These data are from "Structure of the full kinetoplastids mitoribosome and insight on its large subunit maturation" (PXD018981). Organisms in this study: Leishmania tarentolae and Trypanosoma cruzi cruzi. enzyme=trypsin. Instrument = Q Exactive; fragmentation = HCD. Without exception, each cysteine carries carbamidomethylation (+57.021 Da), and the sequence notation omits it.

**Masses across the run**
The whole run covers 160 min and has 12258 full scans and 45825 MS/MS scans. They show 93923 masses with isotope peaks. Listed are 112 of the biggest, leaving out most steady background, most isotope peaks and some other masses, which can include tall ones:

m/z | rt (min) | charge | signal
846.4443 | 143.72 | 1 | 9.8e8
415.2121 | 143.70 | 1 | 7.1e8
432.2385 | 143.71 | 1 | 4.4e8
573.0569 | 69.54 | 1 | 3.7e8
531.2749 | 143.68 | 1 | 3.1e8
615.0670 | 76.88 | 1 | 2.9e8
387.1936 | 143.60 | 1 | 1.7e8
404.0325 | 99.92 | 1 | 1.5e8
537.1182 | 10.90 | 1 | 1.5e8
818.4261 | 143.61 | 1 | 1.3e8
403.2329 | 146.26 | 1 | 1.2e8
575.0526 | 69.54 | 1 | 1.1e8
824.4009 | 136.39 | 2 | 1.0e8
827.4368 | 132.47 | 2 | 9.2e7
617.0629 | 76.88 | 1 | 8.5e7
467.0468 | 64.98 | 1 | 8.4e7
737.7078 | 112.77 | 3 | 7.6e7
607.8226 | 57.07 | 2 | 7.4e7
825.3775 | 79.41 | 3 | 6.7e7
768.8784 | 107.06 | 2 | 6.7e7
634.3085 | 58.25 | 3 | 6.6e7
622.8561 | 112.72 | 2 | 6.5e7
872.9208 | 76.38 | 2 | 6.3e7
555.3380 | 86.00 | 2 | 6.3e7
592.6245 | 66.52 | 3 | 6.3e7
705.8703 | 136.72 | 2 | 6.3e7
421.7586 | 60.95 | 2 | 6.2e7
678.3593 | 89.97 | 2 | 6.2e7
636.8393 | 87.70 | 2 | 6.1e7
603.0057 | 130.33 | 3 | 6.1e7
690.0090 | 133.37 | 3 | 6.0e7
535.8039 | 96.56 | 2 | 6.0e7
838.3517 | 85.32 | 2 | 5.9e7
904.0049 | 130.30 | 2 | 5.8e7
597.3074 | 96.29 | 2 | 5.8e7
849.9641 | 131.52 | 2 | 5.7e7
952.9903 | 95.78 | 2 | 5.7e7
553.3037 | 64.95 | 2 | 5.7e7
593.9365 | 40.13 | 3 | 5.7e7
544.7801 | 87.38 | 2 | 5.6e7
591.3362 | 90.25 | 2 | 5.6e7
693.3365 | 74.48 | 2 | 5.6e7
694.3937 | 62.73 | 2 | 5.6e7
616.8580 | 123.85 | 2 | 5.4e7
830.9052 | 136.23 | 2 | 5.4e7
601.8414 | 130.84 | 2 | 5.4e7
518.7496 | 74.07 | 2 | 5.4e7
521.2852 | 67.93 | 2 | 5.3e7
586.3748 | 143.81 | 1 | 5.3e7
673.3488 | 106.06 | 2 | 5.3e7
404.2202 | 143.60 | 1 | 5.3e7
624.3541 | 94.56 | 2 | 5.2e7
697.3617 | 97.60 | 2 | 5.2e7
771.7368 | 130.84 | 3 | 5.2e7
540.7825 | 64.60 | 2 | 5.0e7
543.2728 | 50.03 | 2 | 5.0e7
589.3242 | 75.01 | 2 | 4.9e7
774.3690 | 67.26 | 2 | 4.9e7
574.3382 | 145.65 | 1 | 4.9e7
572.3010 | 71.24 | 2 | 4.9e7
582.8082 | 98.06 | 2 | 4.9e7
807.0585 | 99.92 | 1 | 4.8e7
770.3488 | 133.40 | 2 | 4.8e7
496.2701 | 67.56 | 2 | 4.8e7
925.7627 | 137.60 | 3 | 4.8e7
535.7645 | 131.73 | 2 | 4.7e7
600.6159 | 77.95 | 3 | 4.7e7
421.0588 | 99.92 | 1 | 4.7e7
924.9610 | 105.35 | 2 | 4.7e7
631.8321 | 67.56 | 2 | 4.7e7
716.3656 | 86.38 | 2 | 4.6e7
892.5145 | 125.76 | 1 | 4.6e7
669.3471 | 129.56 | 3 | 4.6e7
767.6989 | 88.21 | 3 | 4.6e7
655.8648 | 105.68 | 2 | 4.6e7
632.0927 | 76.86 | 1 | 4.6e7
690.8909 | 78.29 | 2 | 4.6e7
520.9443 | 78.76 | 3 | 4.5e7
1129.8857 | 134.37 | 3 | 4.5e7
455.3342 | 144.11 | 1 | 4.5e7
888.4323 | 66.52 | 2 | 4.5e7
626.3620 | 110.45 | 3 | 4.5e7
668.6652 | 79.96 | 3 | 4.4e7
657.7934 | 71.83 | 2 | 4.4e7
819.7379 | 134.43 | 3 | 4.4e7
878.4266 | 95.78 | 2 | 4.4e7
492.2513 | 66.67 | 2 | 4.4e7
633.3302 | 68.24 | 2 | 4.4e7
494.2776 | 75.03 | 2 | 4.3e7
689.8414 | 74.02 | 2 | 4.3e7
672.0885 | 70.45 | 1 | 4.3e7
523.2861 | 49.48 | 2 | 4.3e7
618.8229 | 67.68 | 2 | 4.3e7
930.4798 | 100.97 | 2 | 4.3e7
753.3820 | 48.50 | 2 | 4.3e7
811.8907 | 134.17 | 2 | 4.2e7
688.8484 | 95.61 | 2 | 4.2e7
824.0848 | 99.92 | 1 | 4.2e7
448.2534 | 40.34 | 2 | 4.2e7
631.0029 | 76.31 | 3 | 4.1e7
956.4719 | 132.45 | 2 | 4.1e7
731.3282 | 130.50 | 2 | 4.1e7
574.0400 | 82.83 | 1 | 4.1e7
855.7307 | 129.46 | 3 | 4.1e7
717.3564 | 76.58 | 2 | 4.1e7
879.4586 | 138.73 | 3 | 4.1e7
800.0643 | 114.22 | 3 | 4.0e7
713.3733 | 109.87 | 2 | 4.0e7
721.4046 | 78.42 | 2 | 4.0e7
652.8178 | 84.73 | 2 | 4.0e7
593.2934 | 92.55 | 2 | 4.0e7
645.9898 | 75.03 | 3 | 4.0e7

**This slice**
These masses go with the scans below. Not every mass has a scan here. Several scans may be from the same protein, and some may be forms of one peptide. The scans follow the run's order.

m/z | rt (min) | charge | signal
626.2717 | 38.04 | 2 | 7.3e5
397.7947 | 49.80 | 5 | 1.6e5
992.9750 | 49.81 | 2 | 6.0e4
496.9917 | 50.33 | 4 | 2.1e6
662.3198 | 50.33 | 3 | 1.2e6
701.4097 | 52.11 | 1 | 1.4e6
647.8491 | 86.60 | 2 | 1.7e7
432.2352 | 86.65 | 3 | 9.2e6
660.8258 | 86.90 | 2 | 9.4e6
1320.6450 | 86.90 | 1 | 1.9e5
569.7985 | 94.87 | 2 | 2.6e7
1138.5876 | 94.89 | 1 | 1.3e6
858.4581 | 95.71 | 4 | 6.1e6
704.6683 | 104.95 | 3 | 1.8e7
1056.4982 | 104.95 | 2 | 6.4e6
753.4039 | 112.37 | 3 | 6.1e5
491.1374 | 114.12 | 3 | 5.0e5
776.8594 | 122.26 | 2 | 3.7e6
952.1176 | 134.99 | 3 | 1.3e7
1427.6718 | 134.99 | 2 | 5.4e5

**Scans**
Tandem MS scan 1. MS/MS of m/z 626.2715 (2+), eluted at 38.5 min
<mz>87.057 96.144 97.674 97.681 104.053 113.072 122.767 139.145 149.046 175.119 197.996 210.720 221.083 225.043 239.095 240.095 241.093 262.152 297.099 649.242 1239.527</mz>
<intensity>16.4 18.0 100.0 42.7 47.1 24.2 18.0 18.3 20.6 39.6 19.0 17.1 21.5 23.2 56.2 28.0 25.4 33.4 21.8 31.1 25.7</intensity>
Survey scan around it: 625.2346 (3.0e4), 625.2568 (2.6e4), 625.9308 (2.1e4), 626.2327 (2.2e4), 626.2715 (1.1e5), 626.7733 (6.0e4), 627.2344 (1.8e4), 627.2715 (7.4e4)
Fragment assignments: -
Possible identities: not identified

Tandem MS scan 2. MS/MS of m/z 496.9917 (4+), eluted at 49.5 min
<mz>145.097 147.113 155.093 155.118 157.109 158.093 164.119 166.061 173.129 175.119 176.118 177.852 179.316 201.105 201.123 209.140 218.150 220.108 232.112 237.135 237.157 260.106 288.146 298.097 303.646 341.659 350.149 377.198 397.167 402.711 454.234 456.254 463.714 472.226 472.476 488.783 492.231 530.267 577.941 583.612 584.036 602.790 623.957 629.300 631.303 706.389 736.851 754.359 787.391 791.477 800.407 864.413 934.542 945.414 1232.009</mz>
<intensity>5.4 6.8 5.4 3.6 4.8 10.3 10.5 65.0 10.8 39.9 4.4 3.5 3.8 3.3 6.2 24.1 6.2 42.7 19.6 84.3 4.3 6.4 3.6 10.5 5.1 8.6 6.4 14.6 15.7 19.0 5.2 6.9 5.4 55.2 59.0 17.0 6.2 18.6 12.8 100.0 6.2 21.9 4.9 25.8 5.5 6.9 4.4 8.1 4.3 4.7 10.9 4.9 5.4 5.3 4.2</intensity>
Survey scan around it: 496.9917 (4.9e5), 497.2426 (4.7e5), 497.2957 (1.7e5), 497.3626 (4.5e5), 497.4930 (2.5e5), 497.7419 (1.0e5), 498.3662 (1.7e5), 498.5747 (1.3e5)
Fragment assignments: 175.119 [y1], 377.198 [y3], 492.231 [y4], 402.711 [y7++], 602.790 [y11++], 454.234 [y12+++], 530.267 [y14+++], 583.612 [y15+++], 629.300 [y16+++], 472.226 [y16++++], 237.135 [b2], 397.167 [b3], 157.109 [y1-H2O], 158.093 [y1-NH3], 631.303 [y5-NH3], 787.391 [y7-NH3], 736.851 [y13-NH3++], 209.140 [a2], 232.112 [int. CV-CO], 260.106 [int. CV], 298.097 [int. HC], 472.476 [y16++++ iso1]
Possible identities: {"VHCVERPSSEGVRDMAR": "99%"}
From: Mitochondrial RNA binding complex 1 subunit (LtaPh_3327400, A0A640KWS6)

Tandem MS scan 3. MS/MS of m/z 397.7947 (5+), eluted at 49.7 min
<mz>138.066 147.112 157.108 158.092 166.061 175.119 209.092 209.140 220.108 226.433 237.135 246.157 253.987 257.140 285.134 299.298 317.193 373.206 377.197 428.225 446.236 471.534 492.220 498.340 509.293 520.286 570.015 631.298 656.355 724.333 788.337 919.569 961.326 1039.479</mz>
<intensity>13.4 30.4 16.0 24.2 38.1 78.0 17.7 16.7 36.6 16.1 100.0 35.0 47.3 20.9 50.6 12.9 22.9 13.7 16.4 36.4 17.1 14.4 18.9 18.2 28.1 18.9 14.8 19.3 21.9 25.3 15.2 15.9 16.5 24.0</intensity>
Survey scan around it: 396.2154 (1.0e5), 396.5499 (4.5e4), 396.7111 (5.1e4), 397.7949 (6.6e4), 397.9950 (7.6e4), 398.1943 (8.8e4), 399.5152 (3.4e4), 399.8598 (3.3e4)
The same neutral mass as scan 2, in a different charge state and at about the same time. Recurring here: scan 2's b2, y1, y3 and y4.
Fragment assignments: 175.119 [y1], 246.157 [y2], 377.197 [y3], 492.220 [y4], 237.135 [b2], 157.108 [y1-H2O], 158.092 [y1-NH3], 631.298 [y5-NH3], 209.140 [a2], 428.225 [int. RPSS]
Possible identities: {"VHCVERPSSEGVRDMAR": "90%"}
From: Mitochondrial RNA binding complex 1 subunit (LtaPh_3327400, A0A640KWS6)

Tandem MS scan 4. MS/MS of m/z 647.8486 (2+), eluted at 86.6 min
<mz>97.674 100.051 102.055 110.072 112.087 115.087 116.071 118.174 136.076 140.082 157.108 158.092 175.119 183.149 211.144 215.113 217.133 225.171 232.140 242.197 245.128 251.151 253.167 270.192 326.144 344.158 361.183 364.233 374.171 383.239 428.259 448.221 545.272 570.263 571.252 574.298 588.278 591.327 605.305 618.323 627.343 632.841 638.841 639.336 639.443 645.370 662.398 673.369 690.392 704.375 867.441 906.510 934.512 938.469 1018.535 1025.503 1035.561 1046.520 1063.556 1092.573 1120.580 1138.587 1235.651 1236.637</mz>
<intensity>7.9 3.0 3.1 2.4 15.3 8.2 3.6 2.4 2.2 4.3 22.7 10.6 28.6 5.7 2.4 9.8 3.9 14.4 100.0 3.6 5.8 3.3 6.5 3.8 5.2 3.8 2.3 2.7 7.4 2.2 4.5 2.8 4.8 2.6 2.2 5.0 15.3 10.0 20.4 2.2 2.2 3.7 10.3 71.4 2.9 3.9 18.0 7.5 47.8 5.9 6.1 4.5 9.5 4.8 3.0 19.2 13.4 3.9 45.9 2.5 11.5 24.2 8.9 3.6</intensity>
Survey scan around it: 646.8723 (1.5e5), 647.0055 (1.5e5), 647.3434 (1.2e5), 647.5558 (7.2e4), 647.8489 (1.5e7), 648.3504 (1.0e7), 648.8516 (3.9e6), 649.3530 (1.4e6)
Fragment assignments: 175.119 [y1], 232.140 [y2], 361.183 [y3], 605.305 [y5], 704.375 [y6], 867.441 [y7], 938.469 [y8], 1025.503 [y9], 1138.587 [y10], 270.192 [b2], 428.259 [b4], 591.327 [b5], 690.392 [b6], 934.512 [b8], 1063.556 [b9], 1120.580 [b10], 157.108 [y1-H2O], 158.092 [y1-NH3], 215.113 [y2-NH3], 344.158 [y3-NH3], 588.278 [y5-NH3], 253.167 [b2-NH3], 574.298 [b5-NH3], 673.369 [b6-NH3], 1046.520 [b9-NH3], 242.197 [a2], 662.398 [a6], 1035.561 [a9], 638.841 [prec-H2O++], 639.336 [prec-NH3++], 217.133 [int. PF-CO], 245.128 [int. PF], 374.171 [int. PFE], 102.055 [Imm-E], 112.087 [Imm-R-NH3], 136.076 [Imm-Y]
Possible identities: {"RLSAYVPFEGR": "99%"}
From: Mitochondrial RNA binding complex 1 subunit (LtaPh_3327400, A0A640KWS6)

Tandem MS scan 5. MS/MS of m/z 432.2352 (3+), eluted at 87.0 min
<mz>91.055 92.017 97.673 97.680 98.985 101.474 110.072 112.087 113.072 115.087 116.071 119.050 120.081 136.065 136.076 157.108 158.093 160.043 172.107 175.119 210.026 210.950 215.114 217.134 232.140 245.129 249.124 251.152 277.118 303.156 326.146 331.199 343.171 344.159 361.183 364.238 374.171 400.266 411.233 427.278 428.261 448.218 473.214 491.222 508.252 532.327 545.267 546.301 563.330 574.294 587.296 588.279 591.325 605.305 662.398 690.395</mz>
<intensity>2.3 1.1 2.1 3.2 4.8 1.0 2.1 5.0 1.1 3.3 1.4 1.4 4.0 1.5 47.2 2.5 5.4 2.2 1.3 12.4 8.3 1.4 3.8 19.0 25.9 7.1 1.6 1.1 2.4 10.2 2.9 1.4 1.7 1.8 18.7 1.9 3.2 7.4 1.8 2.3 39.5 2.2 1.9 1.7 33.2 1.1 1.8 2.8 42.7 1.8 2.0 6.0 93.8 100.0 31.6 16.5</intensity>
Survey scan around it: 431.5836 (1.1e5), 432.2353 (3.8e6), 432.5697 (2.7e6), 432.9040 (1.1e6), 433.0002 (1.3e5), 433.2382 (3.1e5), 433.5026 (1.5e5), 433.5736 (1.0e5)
The same neutral mass as scan 4, in a different charge state and at about the same time. The peaks in common include scan 4's b4, b5, b6, y1, y2, y3 and y5.
Fragment assignments: 175.119 [y1], 232.140 [y2], 361.183 [y3], 508.252 [y4], 605.305 [y5], 303.156 [y5++], 428.261 [b4], 591.325 [b5], 690.395 [b6], 157.108 [y1-H2O], 158.093 [y1-NH3], 215.114 [y2-NH3], 343.171 [y3-H2O], 344.159 [y3-NH3], 491.222 [y4-NH3], 587.296 [y5-H2O], 588.279 [y5-NH3], 411.233 [b4-NH3], 574.294 [b5-NH3], 400.266 [a4], 563.330 [a5], 662.398 [a6], 217.134 [int. PF-CO], 245.129 [int. PF], 249.124 [int. FE-CO], 277.118 [int. FE], 374.171 [int. PFE], 112.087 [Imm-R-NH3], 120.081 [Imm-F], 136.076 [Imm-Y]
Possible identities: {"RLSAYVPFEGR": "99%"}
From: Mitochondrial RNA binding complex 1 subunit (LtaPh_3327400, A0A640KWS6)

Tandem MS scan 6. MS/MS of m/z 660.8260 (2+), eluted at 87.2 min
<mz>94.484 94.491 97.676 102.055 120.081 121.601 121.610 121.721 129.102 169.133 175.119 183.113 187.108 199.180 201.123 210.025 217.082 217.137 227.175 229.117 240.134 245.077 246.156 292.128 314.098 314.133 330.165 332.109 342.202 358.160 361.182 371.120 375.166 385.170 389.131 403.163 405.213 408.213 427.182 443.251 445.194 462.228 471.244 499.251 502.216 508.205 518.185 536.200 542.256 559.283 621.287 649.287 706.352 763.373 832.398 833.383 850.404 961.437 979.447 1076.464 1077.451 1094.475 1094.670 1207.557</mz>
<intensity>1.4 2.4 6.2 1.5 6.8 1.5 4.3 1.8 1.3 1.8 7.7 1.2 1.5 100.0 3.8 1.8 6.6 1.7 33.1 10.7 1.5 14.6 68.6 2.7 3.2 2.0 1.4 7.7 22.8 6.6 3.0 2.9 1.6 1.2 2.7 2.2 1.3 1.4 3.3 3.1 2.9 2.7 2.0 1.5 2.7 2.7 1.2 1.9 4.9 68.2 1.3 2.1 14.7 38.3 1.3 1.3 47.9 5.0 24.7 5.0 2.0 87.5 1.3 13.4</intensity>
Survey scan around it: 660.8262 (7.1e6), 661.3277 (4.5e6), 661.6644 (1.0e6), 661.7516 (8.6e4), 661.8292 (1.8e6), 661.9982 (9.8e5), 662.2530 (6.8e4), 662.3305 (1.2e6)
Fragment assignments: 175.119 [y1], 246.156 [y2], 361.182 [y3], 462.228 [y4], 559.283 [y5], 706.352 [y6], 763.373 [y7], 850.404 [y8], 979.447 [y9], 1094.475 [y10], 1207.557 [y11], 227.175 [b2], 342.202 [b3], 471.244 [b4], 542.256 [y5-NH3], 832.398 [y8-H2O], 833.383 [y8-NH3], 961.437 [y9-H2O], 1076.464 [y10-H2O], 1077.451 [y10-NH3], 199.180 [a2], 443.251 [a4], 201.123 [int. LD-CO], 217.082 [int. ES], 229.117 [int. LD], 245.077 [int. DE], 292.128 [int. SGF], 314.098 [int. DES-H2O], 314.133 [int. PTD], 332.109 [int. DES], 358.160 [int. LDE], 385.170 [int. PTDA], 389.131 [int. DESG], 445.194 [int. LDES], 102.055 [Imm-E], 120.081 [Imm-F]
Possible identities: {"ILDESGFPTDAR": "99%"}
From: Mitochondrial RNA binding complex 1 subunit (LtaPh_3327400, A0A640KWS6)

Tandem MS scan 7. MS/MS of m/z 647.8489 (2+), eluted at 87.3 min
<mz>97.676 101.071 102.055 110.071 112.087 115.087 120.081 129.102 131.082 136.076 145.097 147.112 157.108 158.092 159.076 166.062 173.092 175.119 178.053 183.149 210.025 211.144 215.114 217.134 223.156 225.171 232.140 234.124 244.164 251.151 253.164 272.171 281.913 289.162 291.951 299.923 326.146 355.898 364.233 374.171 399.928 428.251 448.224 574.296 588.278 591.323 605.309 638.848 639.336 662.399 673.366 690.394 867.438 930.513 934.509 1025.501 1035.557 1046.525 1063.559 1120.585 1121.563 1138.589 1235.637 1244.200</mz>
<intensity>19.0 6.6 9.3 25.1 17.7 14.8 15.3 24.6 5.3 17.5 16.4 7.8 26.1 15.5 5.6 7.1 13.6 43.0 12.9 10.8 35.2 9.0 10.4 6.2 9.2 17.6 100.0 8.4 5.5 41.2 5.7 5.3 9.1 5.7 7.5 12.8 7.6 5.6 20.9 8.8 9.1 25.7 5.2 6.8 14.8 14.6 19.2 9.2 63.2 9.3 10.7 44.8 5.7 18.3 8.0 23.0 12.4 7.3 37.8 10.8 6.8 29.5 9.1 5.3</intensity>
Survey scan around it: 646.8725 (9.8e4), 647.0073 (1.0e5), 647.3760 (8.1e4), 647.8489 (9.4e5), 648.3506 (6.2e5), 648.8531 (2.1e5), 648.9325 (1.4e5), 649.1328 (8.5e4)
Same neutral mass as scan 5, in a different charge state and at about the same time. Shared peaks include scan 5's b5, b6, y1, y2 and y5.
Fragment assignments: 175.119 [y1], 232.140 [y2], 605.309 [y5], 867.438 [y7], 1025.501 [y9], 1138.589 [y10], 591.323 [b5], 690.394 [b6], 934.509 [b8], 1063.559 [b9], 1120.585 [b10], 157.108 [y1-H2O], 158.092 [y1-NH3], 215.114 [y2-NH3], 588.278 [y5-NH3], 1121.563 [y10-NH3], 253.164 [b2-NH3], 574.296 [b5-NH3], 673.366 [b6-NH3], 1046.525 [b9-NH3], 662.399 [a6], 1035.557 [a9], 638.848 [prec-H2O++], 639.336 [prec-NH3++], 131.082 [int. SA-CO], 159.076 [int. SA], 374.171 [int. PFE], 102.055 [Imm-E], 112.087 [Imm-R-NH3], 120.081 [Imm-F], 136.076 [Imm-Y]
Possible identities: {"RLSAYVPFEGR": "99%"}
From: Mitochondrial RNA binding complex 1 subunit (LtaPh_3327400, A0A640KWS6)

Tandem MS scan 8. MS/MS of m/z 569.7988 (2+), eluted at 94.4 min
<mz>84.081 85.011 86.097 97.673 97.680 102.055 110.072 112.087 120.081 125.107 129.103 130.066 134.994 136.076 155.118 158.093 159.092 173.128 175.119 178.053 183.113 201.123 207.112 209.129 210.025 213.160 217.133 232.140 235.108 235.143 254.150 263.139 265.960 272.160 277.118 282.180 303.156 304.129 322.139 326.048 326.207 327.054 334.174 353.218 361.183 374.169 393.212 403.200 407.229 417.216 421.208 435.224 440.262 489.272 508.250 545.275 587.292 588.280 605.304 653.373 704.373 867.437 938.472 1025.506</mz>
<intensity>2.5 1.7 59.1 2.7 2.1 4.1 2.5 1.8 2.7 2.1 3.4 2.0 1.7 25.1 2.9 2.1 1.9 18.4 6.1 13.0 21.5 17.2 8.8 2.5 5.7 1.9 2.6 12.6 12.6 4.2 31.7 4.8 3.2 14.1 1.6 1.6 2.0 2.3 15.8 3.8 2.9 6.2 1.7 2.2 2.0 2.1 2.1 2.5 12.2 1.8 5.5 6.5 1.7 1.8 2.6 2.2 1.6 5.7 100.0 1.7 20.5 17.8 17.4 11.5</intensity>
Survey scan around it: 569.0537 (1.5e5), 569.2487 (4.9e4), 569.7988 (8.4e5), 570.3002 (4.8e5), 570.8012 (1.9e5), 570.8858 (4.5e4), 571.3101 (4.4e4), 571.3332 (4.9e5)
Compared with scan 4, the neutral mass is about 156.10 Da lighter. Recurring here: that scan's y1, y2, y3, y5, y6, y7, y8 and y9. Shifted by that mass: that scan's b4 to 272.160 (b3 here), b5 to 435.224 (b4 here).
Fragment assignments: 175.119 [y1], 232.140 [y2], 361.183 [y3], 508.250 [y4], 605.304 [y5], 303.156 [y5++], 704.373 [y6], 867.437 [y7], 938.472 [y8], 1025.506 [y9], 201.123 [b2], 272.160 [b3], 435.224 [b4], 158.093 [y1-NH3], 587.292 [y5-H2O], 588.280 [y5-NH3], 183.113 [b2-H2O], 254.150 [b3-H2O], 417.216 [b4-H2O], 173.128 [a2], 407.229 [a4], 207.112 [int. AY-CO], 235.108 [int. AY], 235.143 [int. YV-CO], 263.139 [int. YV], 277.118 [int. FE], 304.129 [int. SAY-H2O], 322.139 [int. SAY], 334.174 [int. AYV], 374.169 [int. PFE], 421.208 [int. SAYV], 86.097 [Imm-L/I], 102.055 [Imm-E], 112.087 [Imm-R-NH3], 120.081 [Imm-F], 136.076 [Imm-Y]
Possible identities: {"LSAYVPFEGR": "99%"}
From: Mitochondrial RNA binding complex 1 subunit (LtaPh_3327400, A0A640KWS6)

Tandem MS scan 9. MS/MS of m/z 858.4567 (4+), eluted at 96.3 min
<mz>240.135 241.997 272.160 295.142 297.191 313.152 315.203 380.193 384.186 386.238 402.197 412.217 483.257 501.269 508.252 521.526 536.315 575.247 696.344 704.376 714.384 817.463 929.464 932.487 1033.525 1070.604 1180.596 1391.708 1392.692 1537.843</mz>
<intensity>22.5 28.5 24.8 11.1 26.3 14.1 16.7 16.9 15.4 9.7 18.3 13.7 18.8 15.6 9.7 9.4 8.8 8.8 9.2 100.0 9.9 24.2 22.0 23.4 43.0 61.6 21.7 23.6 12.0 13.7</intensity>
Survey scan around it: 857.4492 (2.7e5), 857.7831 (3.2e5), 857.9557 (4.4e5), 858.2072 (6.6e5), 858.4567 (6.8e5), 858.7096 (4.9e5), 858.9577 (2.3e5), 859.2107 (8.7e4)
Fragment assignments: -
Possible identities: unassigned
A peptide near this m/z would explain some peaks: TAVSAAPAAPAKPAPAKGTPPANPNFTDIPVTTMR/4 at m/z 857.96, with 272.160 [b3], 501.269 [b6], 508.252 [y4], 704.376 [y6], 817.463 [y7], 932.487 [y8], 1180.596 [y10]

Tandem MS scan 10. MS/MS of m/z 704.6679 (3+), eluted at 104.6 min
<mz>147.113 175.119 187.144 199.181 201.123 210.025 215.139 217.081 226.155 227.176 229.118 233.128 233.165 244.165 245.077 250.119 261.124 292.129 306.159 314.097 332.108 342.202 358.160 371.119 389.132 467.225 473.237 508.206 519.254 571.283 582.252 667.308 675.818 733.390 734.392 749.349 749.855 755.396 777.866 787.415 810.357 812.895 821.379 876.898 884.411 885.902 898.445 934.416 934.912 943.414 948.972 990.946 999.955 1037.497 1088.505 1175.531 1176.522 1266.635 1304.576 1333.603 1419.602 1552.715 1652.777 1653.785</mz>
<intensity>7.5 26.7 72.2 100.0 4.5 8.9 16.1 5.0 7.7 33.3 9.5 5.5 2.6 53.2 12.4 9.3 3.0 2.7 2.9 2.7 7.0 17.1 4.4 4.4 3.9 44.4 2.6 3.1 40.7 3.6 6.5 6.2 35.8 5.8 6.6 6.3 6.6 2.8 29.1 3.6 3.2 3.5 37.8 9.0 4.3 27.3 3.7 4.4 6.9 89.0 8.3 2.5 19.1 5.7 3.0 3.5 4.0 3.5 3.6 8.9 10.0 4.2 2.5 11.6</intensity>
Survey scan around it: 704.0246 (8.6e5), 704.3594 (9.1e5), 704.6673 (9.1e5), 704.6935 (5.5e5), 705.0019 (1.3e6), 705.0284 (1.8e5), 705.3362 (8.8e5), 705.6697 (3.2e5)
Relative to scan 6, this peptide measures about 791.34 Da heavier. The peaks in common include that scan's b2, b3 and y1. Shifted by that mass: scan 6's y2 to 1037.497 (y8 here).
Fragment assignments: 175.119 [y1], 467.225 [y3], 582.252 [y4], 810.357 [y6], 1037.497 [y8], 519.254 [y8++], 675.818 [y11++], 749.349 [y12++], 777.866 [y13++], 821.379 [y14++], 885.902 [y15++], 943.414 [y16++], 999.955 [y17++], 227.176 [b2], 342.202 [b3], 1333.603 [y11-NH3], 667.308 [y11-NH3++], 876.898 [y15-H2O++], 934.416 [y16-H2O++], 990.946 [y17-H2O++], 199.181 [a2], 201.123 [int. LD-CO], 217.081 [int. ES], 229.118 [int. LD], 245.077 [int. DE], 292.129 [int. SGF], 314.097 [int. DES-H2O], 332.108 [int. DES], 358.160 [int. LDE], 389.132 [int. DESG], 749.855 [y12++ iso1], 934.912 [y16-H2O++ iso1]
Possible identities: {"ILDESGFPTDARVEDYER": "99%"}
From: Mitochondrial RNA binding complex 1 subunit (LtaPh_3327400, A0A640KWS6)

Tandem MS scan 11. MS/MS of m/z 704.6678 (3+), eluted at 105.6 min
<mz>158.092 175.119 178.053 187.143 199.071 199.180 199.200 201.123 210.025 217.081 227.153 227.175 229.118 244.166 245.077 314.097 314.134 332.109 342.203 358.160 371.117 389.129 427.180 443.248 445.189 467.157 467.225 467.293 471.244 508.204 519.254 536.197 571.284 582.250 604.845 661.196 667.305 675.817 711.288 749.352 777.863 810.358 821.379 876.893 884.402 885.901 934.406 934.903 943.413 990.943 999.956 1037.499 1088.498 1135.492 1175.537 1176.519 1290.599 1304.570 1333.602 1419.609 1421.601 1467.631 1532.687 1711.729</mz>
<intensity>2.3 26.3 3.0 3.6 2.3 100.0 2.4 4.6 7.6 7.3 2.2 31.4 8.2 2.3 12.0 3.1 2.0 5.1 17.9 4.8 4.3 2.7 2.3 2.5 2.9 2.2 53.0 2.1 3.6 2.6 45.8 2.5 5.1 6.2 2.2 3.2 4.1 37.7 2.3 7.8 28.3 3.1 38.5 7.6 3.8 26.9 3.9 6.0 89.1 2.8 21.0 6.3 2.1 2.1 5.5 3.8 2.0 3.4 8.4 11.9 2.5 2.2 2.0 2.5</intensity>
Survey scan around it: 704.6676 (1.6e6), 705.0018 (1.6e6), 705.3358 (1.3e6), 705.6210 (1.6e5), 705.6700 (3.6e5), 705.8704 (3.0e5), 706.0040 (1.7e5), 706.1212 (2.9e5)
Same precursor as scan 10. The peaks in common include scan 10's y8++, y11++, y12++, y13++, y14++, y15++, y16++ and y17++.
Fragment assignments: 175.119 [y1], 467.225 [y3], 582.250 [y4], 711.288 [y5], 810.358 [y6], 1037.499 [y8], 519.254 [y8++], 675.817 [y11++], 749.352 [y12++], 777.863 [y13++], 821.379 [y14++], 885.901 [y15++], 943.413 [y16++], 999.956 [y17++], 227.175 [b2], 342.203 [b3], 471.244 [b4], 158.092 [y1-NH3], 1135.492 [y9-NH3], 1333.602 [y11-NH3], 667.305 [y11-NH3++], 876.893 [y15-H2O++], 934.406 [y16-H2O++], 934.903 [y16-NH3++], 990.943 [y17-H2O++], 199.180 [a2], 443.248 [a4], 199.071 [int. ES-H2O], 201.123 [int. LD-CO], 217.081 [int. ES], 229.118 [int. LD], 245.077 [int. DE], 314.097 [int. DES-H2O], 314.134 [int. PTD], 332.109 [int. DES], 358.160 [int. LDE], 389.129 [int. DESG]
Possible identities: {"ILDESGFPTDARVEDYER": "99%"}
From: Mitochondrial RNA binding complex 1 subunit (LtaPh_3327400, A0A640KWS6)

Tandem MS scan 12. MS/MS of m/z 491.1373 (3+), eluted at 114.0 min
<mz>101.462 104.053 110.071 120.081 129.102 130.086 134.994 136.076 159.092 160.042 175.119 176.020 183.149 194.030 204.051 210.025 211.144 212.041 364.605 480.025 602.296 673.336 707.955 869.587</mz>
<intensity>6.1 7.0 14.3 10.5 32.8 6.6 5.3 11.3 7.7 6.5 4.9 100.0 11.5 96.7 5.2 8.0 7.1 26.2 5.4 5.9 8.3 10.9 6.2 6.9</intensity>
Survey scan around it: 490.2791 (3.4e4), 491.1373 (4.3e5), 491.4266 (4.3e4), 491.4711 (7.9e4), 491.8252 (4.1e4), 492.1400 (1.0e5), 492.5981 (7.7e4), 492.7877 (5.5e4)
Fragment assignments: -
Possible identities: no reliable match

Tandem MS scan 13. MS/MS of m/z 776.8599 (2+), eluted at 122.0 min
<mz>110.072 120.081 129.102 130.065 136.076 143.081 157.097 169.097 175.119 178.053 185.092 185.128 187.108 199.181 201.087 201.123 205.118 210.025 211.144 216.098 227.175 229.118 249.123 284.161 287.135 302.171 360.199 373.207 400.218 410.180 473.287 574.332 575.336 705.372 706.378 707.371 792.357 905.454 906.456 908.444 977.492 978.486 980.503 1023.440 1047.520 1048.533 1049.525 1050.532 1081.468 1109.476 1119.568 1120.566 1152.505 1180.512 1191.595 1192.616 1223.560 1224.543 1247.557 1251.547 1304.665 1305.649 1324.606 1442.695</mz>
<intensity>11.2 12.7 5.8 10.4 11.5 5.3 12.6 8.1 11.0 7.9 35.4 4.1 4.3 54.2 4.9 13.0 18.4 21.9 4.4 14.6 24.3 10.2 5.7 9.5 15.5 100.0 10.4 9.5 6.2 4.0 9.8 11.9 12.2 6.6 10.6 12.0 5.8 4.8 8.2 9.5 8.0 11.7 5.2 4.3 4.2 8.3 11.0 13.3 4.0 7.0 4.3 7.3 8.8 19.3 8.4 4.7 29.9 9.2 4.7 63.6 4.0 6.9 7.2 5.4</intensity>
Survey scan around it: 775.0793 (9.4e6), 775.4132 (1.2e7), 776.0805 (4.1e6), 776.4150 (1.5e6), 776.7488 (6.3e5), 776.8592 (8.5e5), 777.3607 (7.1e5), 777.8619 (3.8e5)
Fragment assignments: 205.118 [y2], 302.171 [y3], 373.207 [y4], 1324.606 [y11], 229.118 [b2], 792.357 [b6], 1109.476 [b8], 1180.512 [b9], 1251.547 [b10], 187.108 [y2-H2O], 284.161 [y3-H2O], 201.123 [a2], 1223.560 [a10], 136.076 [Imm-Y]
Possible identities: {"VEDYERWMAAPSV": "99%"}
From: Mitochondrial RNA binding complex 1 subunit (LtaPh_3327400, A0A640KWS6)

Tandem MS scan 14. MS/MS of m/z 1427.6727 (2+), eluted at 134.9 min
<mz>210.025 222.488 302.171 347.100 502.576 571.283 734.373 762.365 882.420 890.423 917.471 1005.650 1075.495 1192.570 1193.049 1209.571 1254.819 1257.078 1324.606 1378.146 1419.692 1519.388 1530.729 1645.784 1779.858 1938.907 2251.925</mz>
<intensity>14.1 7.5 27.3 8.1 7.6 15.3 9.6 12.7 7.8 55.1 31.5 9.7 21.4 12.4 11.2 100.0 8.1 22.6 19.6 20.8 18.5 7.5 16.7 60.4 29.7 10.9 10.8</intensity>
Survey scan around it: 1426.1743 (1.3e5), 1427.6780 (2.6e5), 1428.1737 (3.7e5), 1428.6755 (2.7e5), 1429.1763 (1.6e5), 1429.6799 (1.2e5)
Compared with scan 10, this peptide measures about 742.35 Da heavier. Moved by the same mass, divided by the ion's charge: scan 10's y1 to 917.471 (y8 here), y3 to 1209.571 (y10 here), y4 to 1324.606 (y11 here), y8 to 1779.858 (y15 here), y8++ to 890.423 (y15++ here).
Fragment assignments: 302.171 [y3], 917.471 [y8], 1209.571 [y10], 1324.606 [y11], 1779.858 [y15], 890.423 [y15++], 1192.570 [y21++], 1257.078 [y22++], 762.365 [b7], 1075.495 [b10], 1530.729 [b14], 1645.784 [b15], 734.373 [a7]
Possible identities: {"ILDESGFPTDARVEDYERWMAAPSV": "90%"}
From: Mitochondrial RNA binding complex 1 subunit (LtaPh_3327400, A0A640KWS6)

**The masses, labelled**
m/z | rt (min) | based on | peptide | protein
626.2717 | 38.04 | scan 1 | unlabelled | -
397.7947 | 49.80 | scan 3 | VHCVERPSSEGVRDMAR | Mitochondrial RNA binding complex 1 subunit (A0A640KWS6)
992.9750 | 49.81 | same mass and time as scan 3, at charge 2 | VHCVERPSSEGVRDMAR | Mitochondrial RNA binding complex 1 subunit (A0A640KWS6)
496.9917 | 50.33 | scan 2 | VHCVERPSSEGVRDMAR | Mitochondrial RNA binding complex 1 subunit (A0A640KWS6)
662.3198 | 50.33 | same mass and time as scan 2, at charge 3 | VHCVERPSSEGVRDMAR | Mitochondrial RNA binding complex 1 subunit (A0A640KWS6)
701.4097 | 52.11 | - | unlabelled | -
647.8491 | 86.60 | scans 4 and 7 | RLSAYVPFEGR | Mitochondrial RNA binding complex 1 subunit (A0A640KWS6)
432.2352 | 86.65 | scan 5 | RLSAYVPFEGR | Mitochondrial RNA binding complex 1 subunit (A0A640KWS6)
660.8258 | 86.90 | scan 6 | ILDESGFPTDAR | Mitochondrial RNA binding complex 1 subunit (A0A640KWS6)
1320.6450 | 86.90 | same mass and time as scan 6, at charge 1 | ILDESGFPTDAR | Mitochondrial RNA binding complex 1 subunit (A0A640KWS6)
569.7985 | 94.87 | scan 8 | LSAYVPFEGR | Mitochondrial RNA binding complex 1 subunit (A0A640KWS6)
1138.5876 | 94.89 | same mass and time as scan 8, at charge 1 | LSAYVPFEGR | Mitochondrial RNA binding complex 1 subunit (A0A640KWS6)
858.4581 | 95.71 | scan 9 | unlabelled | -
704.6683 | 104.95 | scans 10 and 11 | ILDESGFPTDARVEDYER | Mitochondrial RNA binding complex 1 subunit (A0A640KWS6)
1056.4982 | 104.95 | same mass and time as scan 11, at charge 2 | ILDESGFPTDARVEDYER | Mitochondrial RNA binding complex 1 subunit (A0A640KWS6)
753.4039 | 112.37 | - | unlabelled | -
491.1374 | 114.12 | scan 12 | unlabelled | -
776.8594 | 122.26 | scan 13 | VEDYERWMAAPSV | Mitochondrial RNA binding complex 1 subunit (A0A640KWS6)
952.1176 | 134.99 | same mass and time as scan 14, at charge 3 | ILDESGFPTDARVEDYERWMAAPSV | Mitochondrial RNA binding complex 1 subunit (A0A640KWS6)
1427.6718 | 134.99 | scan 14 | ILDESGFPTDARVEDYERWMAAPSV | Mitochondrial RNA binding complex 1 subunit (A0A640KWS6)

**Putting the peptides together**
- Scans 2, 3, 4, 5, 6, 7, 8, 10, 11, 13 and 14: 7 peptides of Mitochondrial RNA binding complex 1 subunit (LtaPh_3327400, A0A640KWS6). These scans cover residues 793-845 of its 845 residues.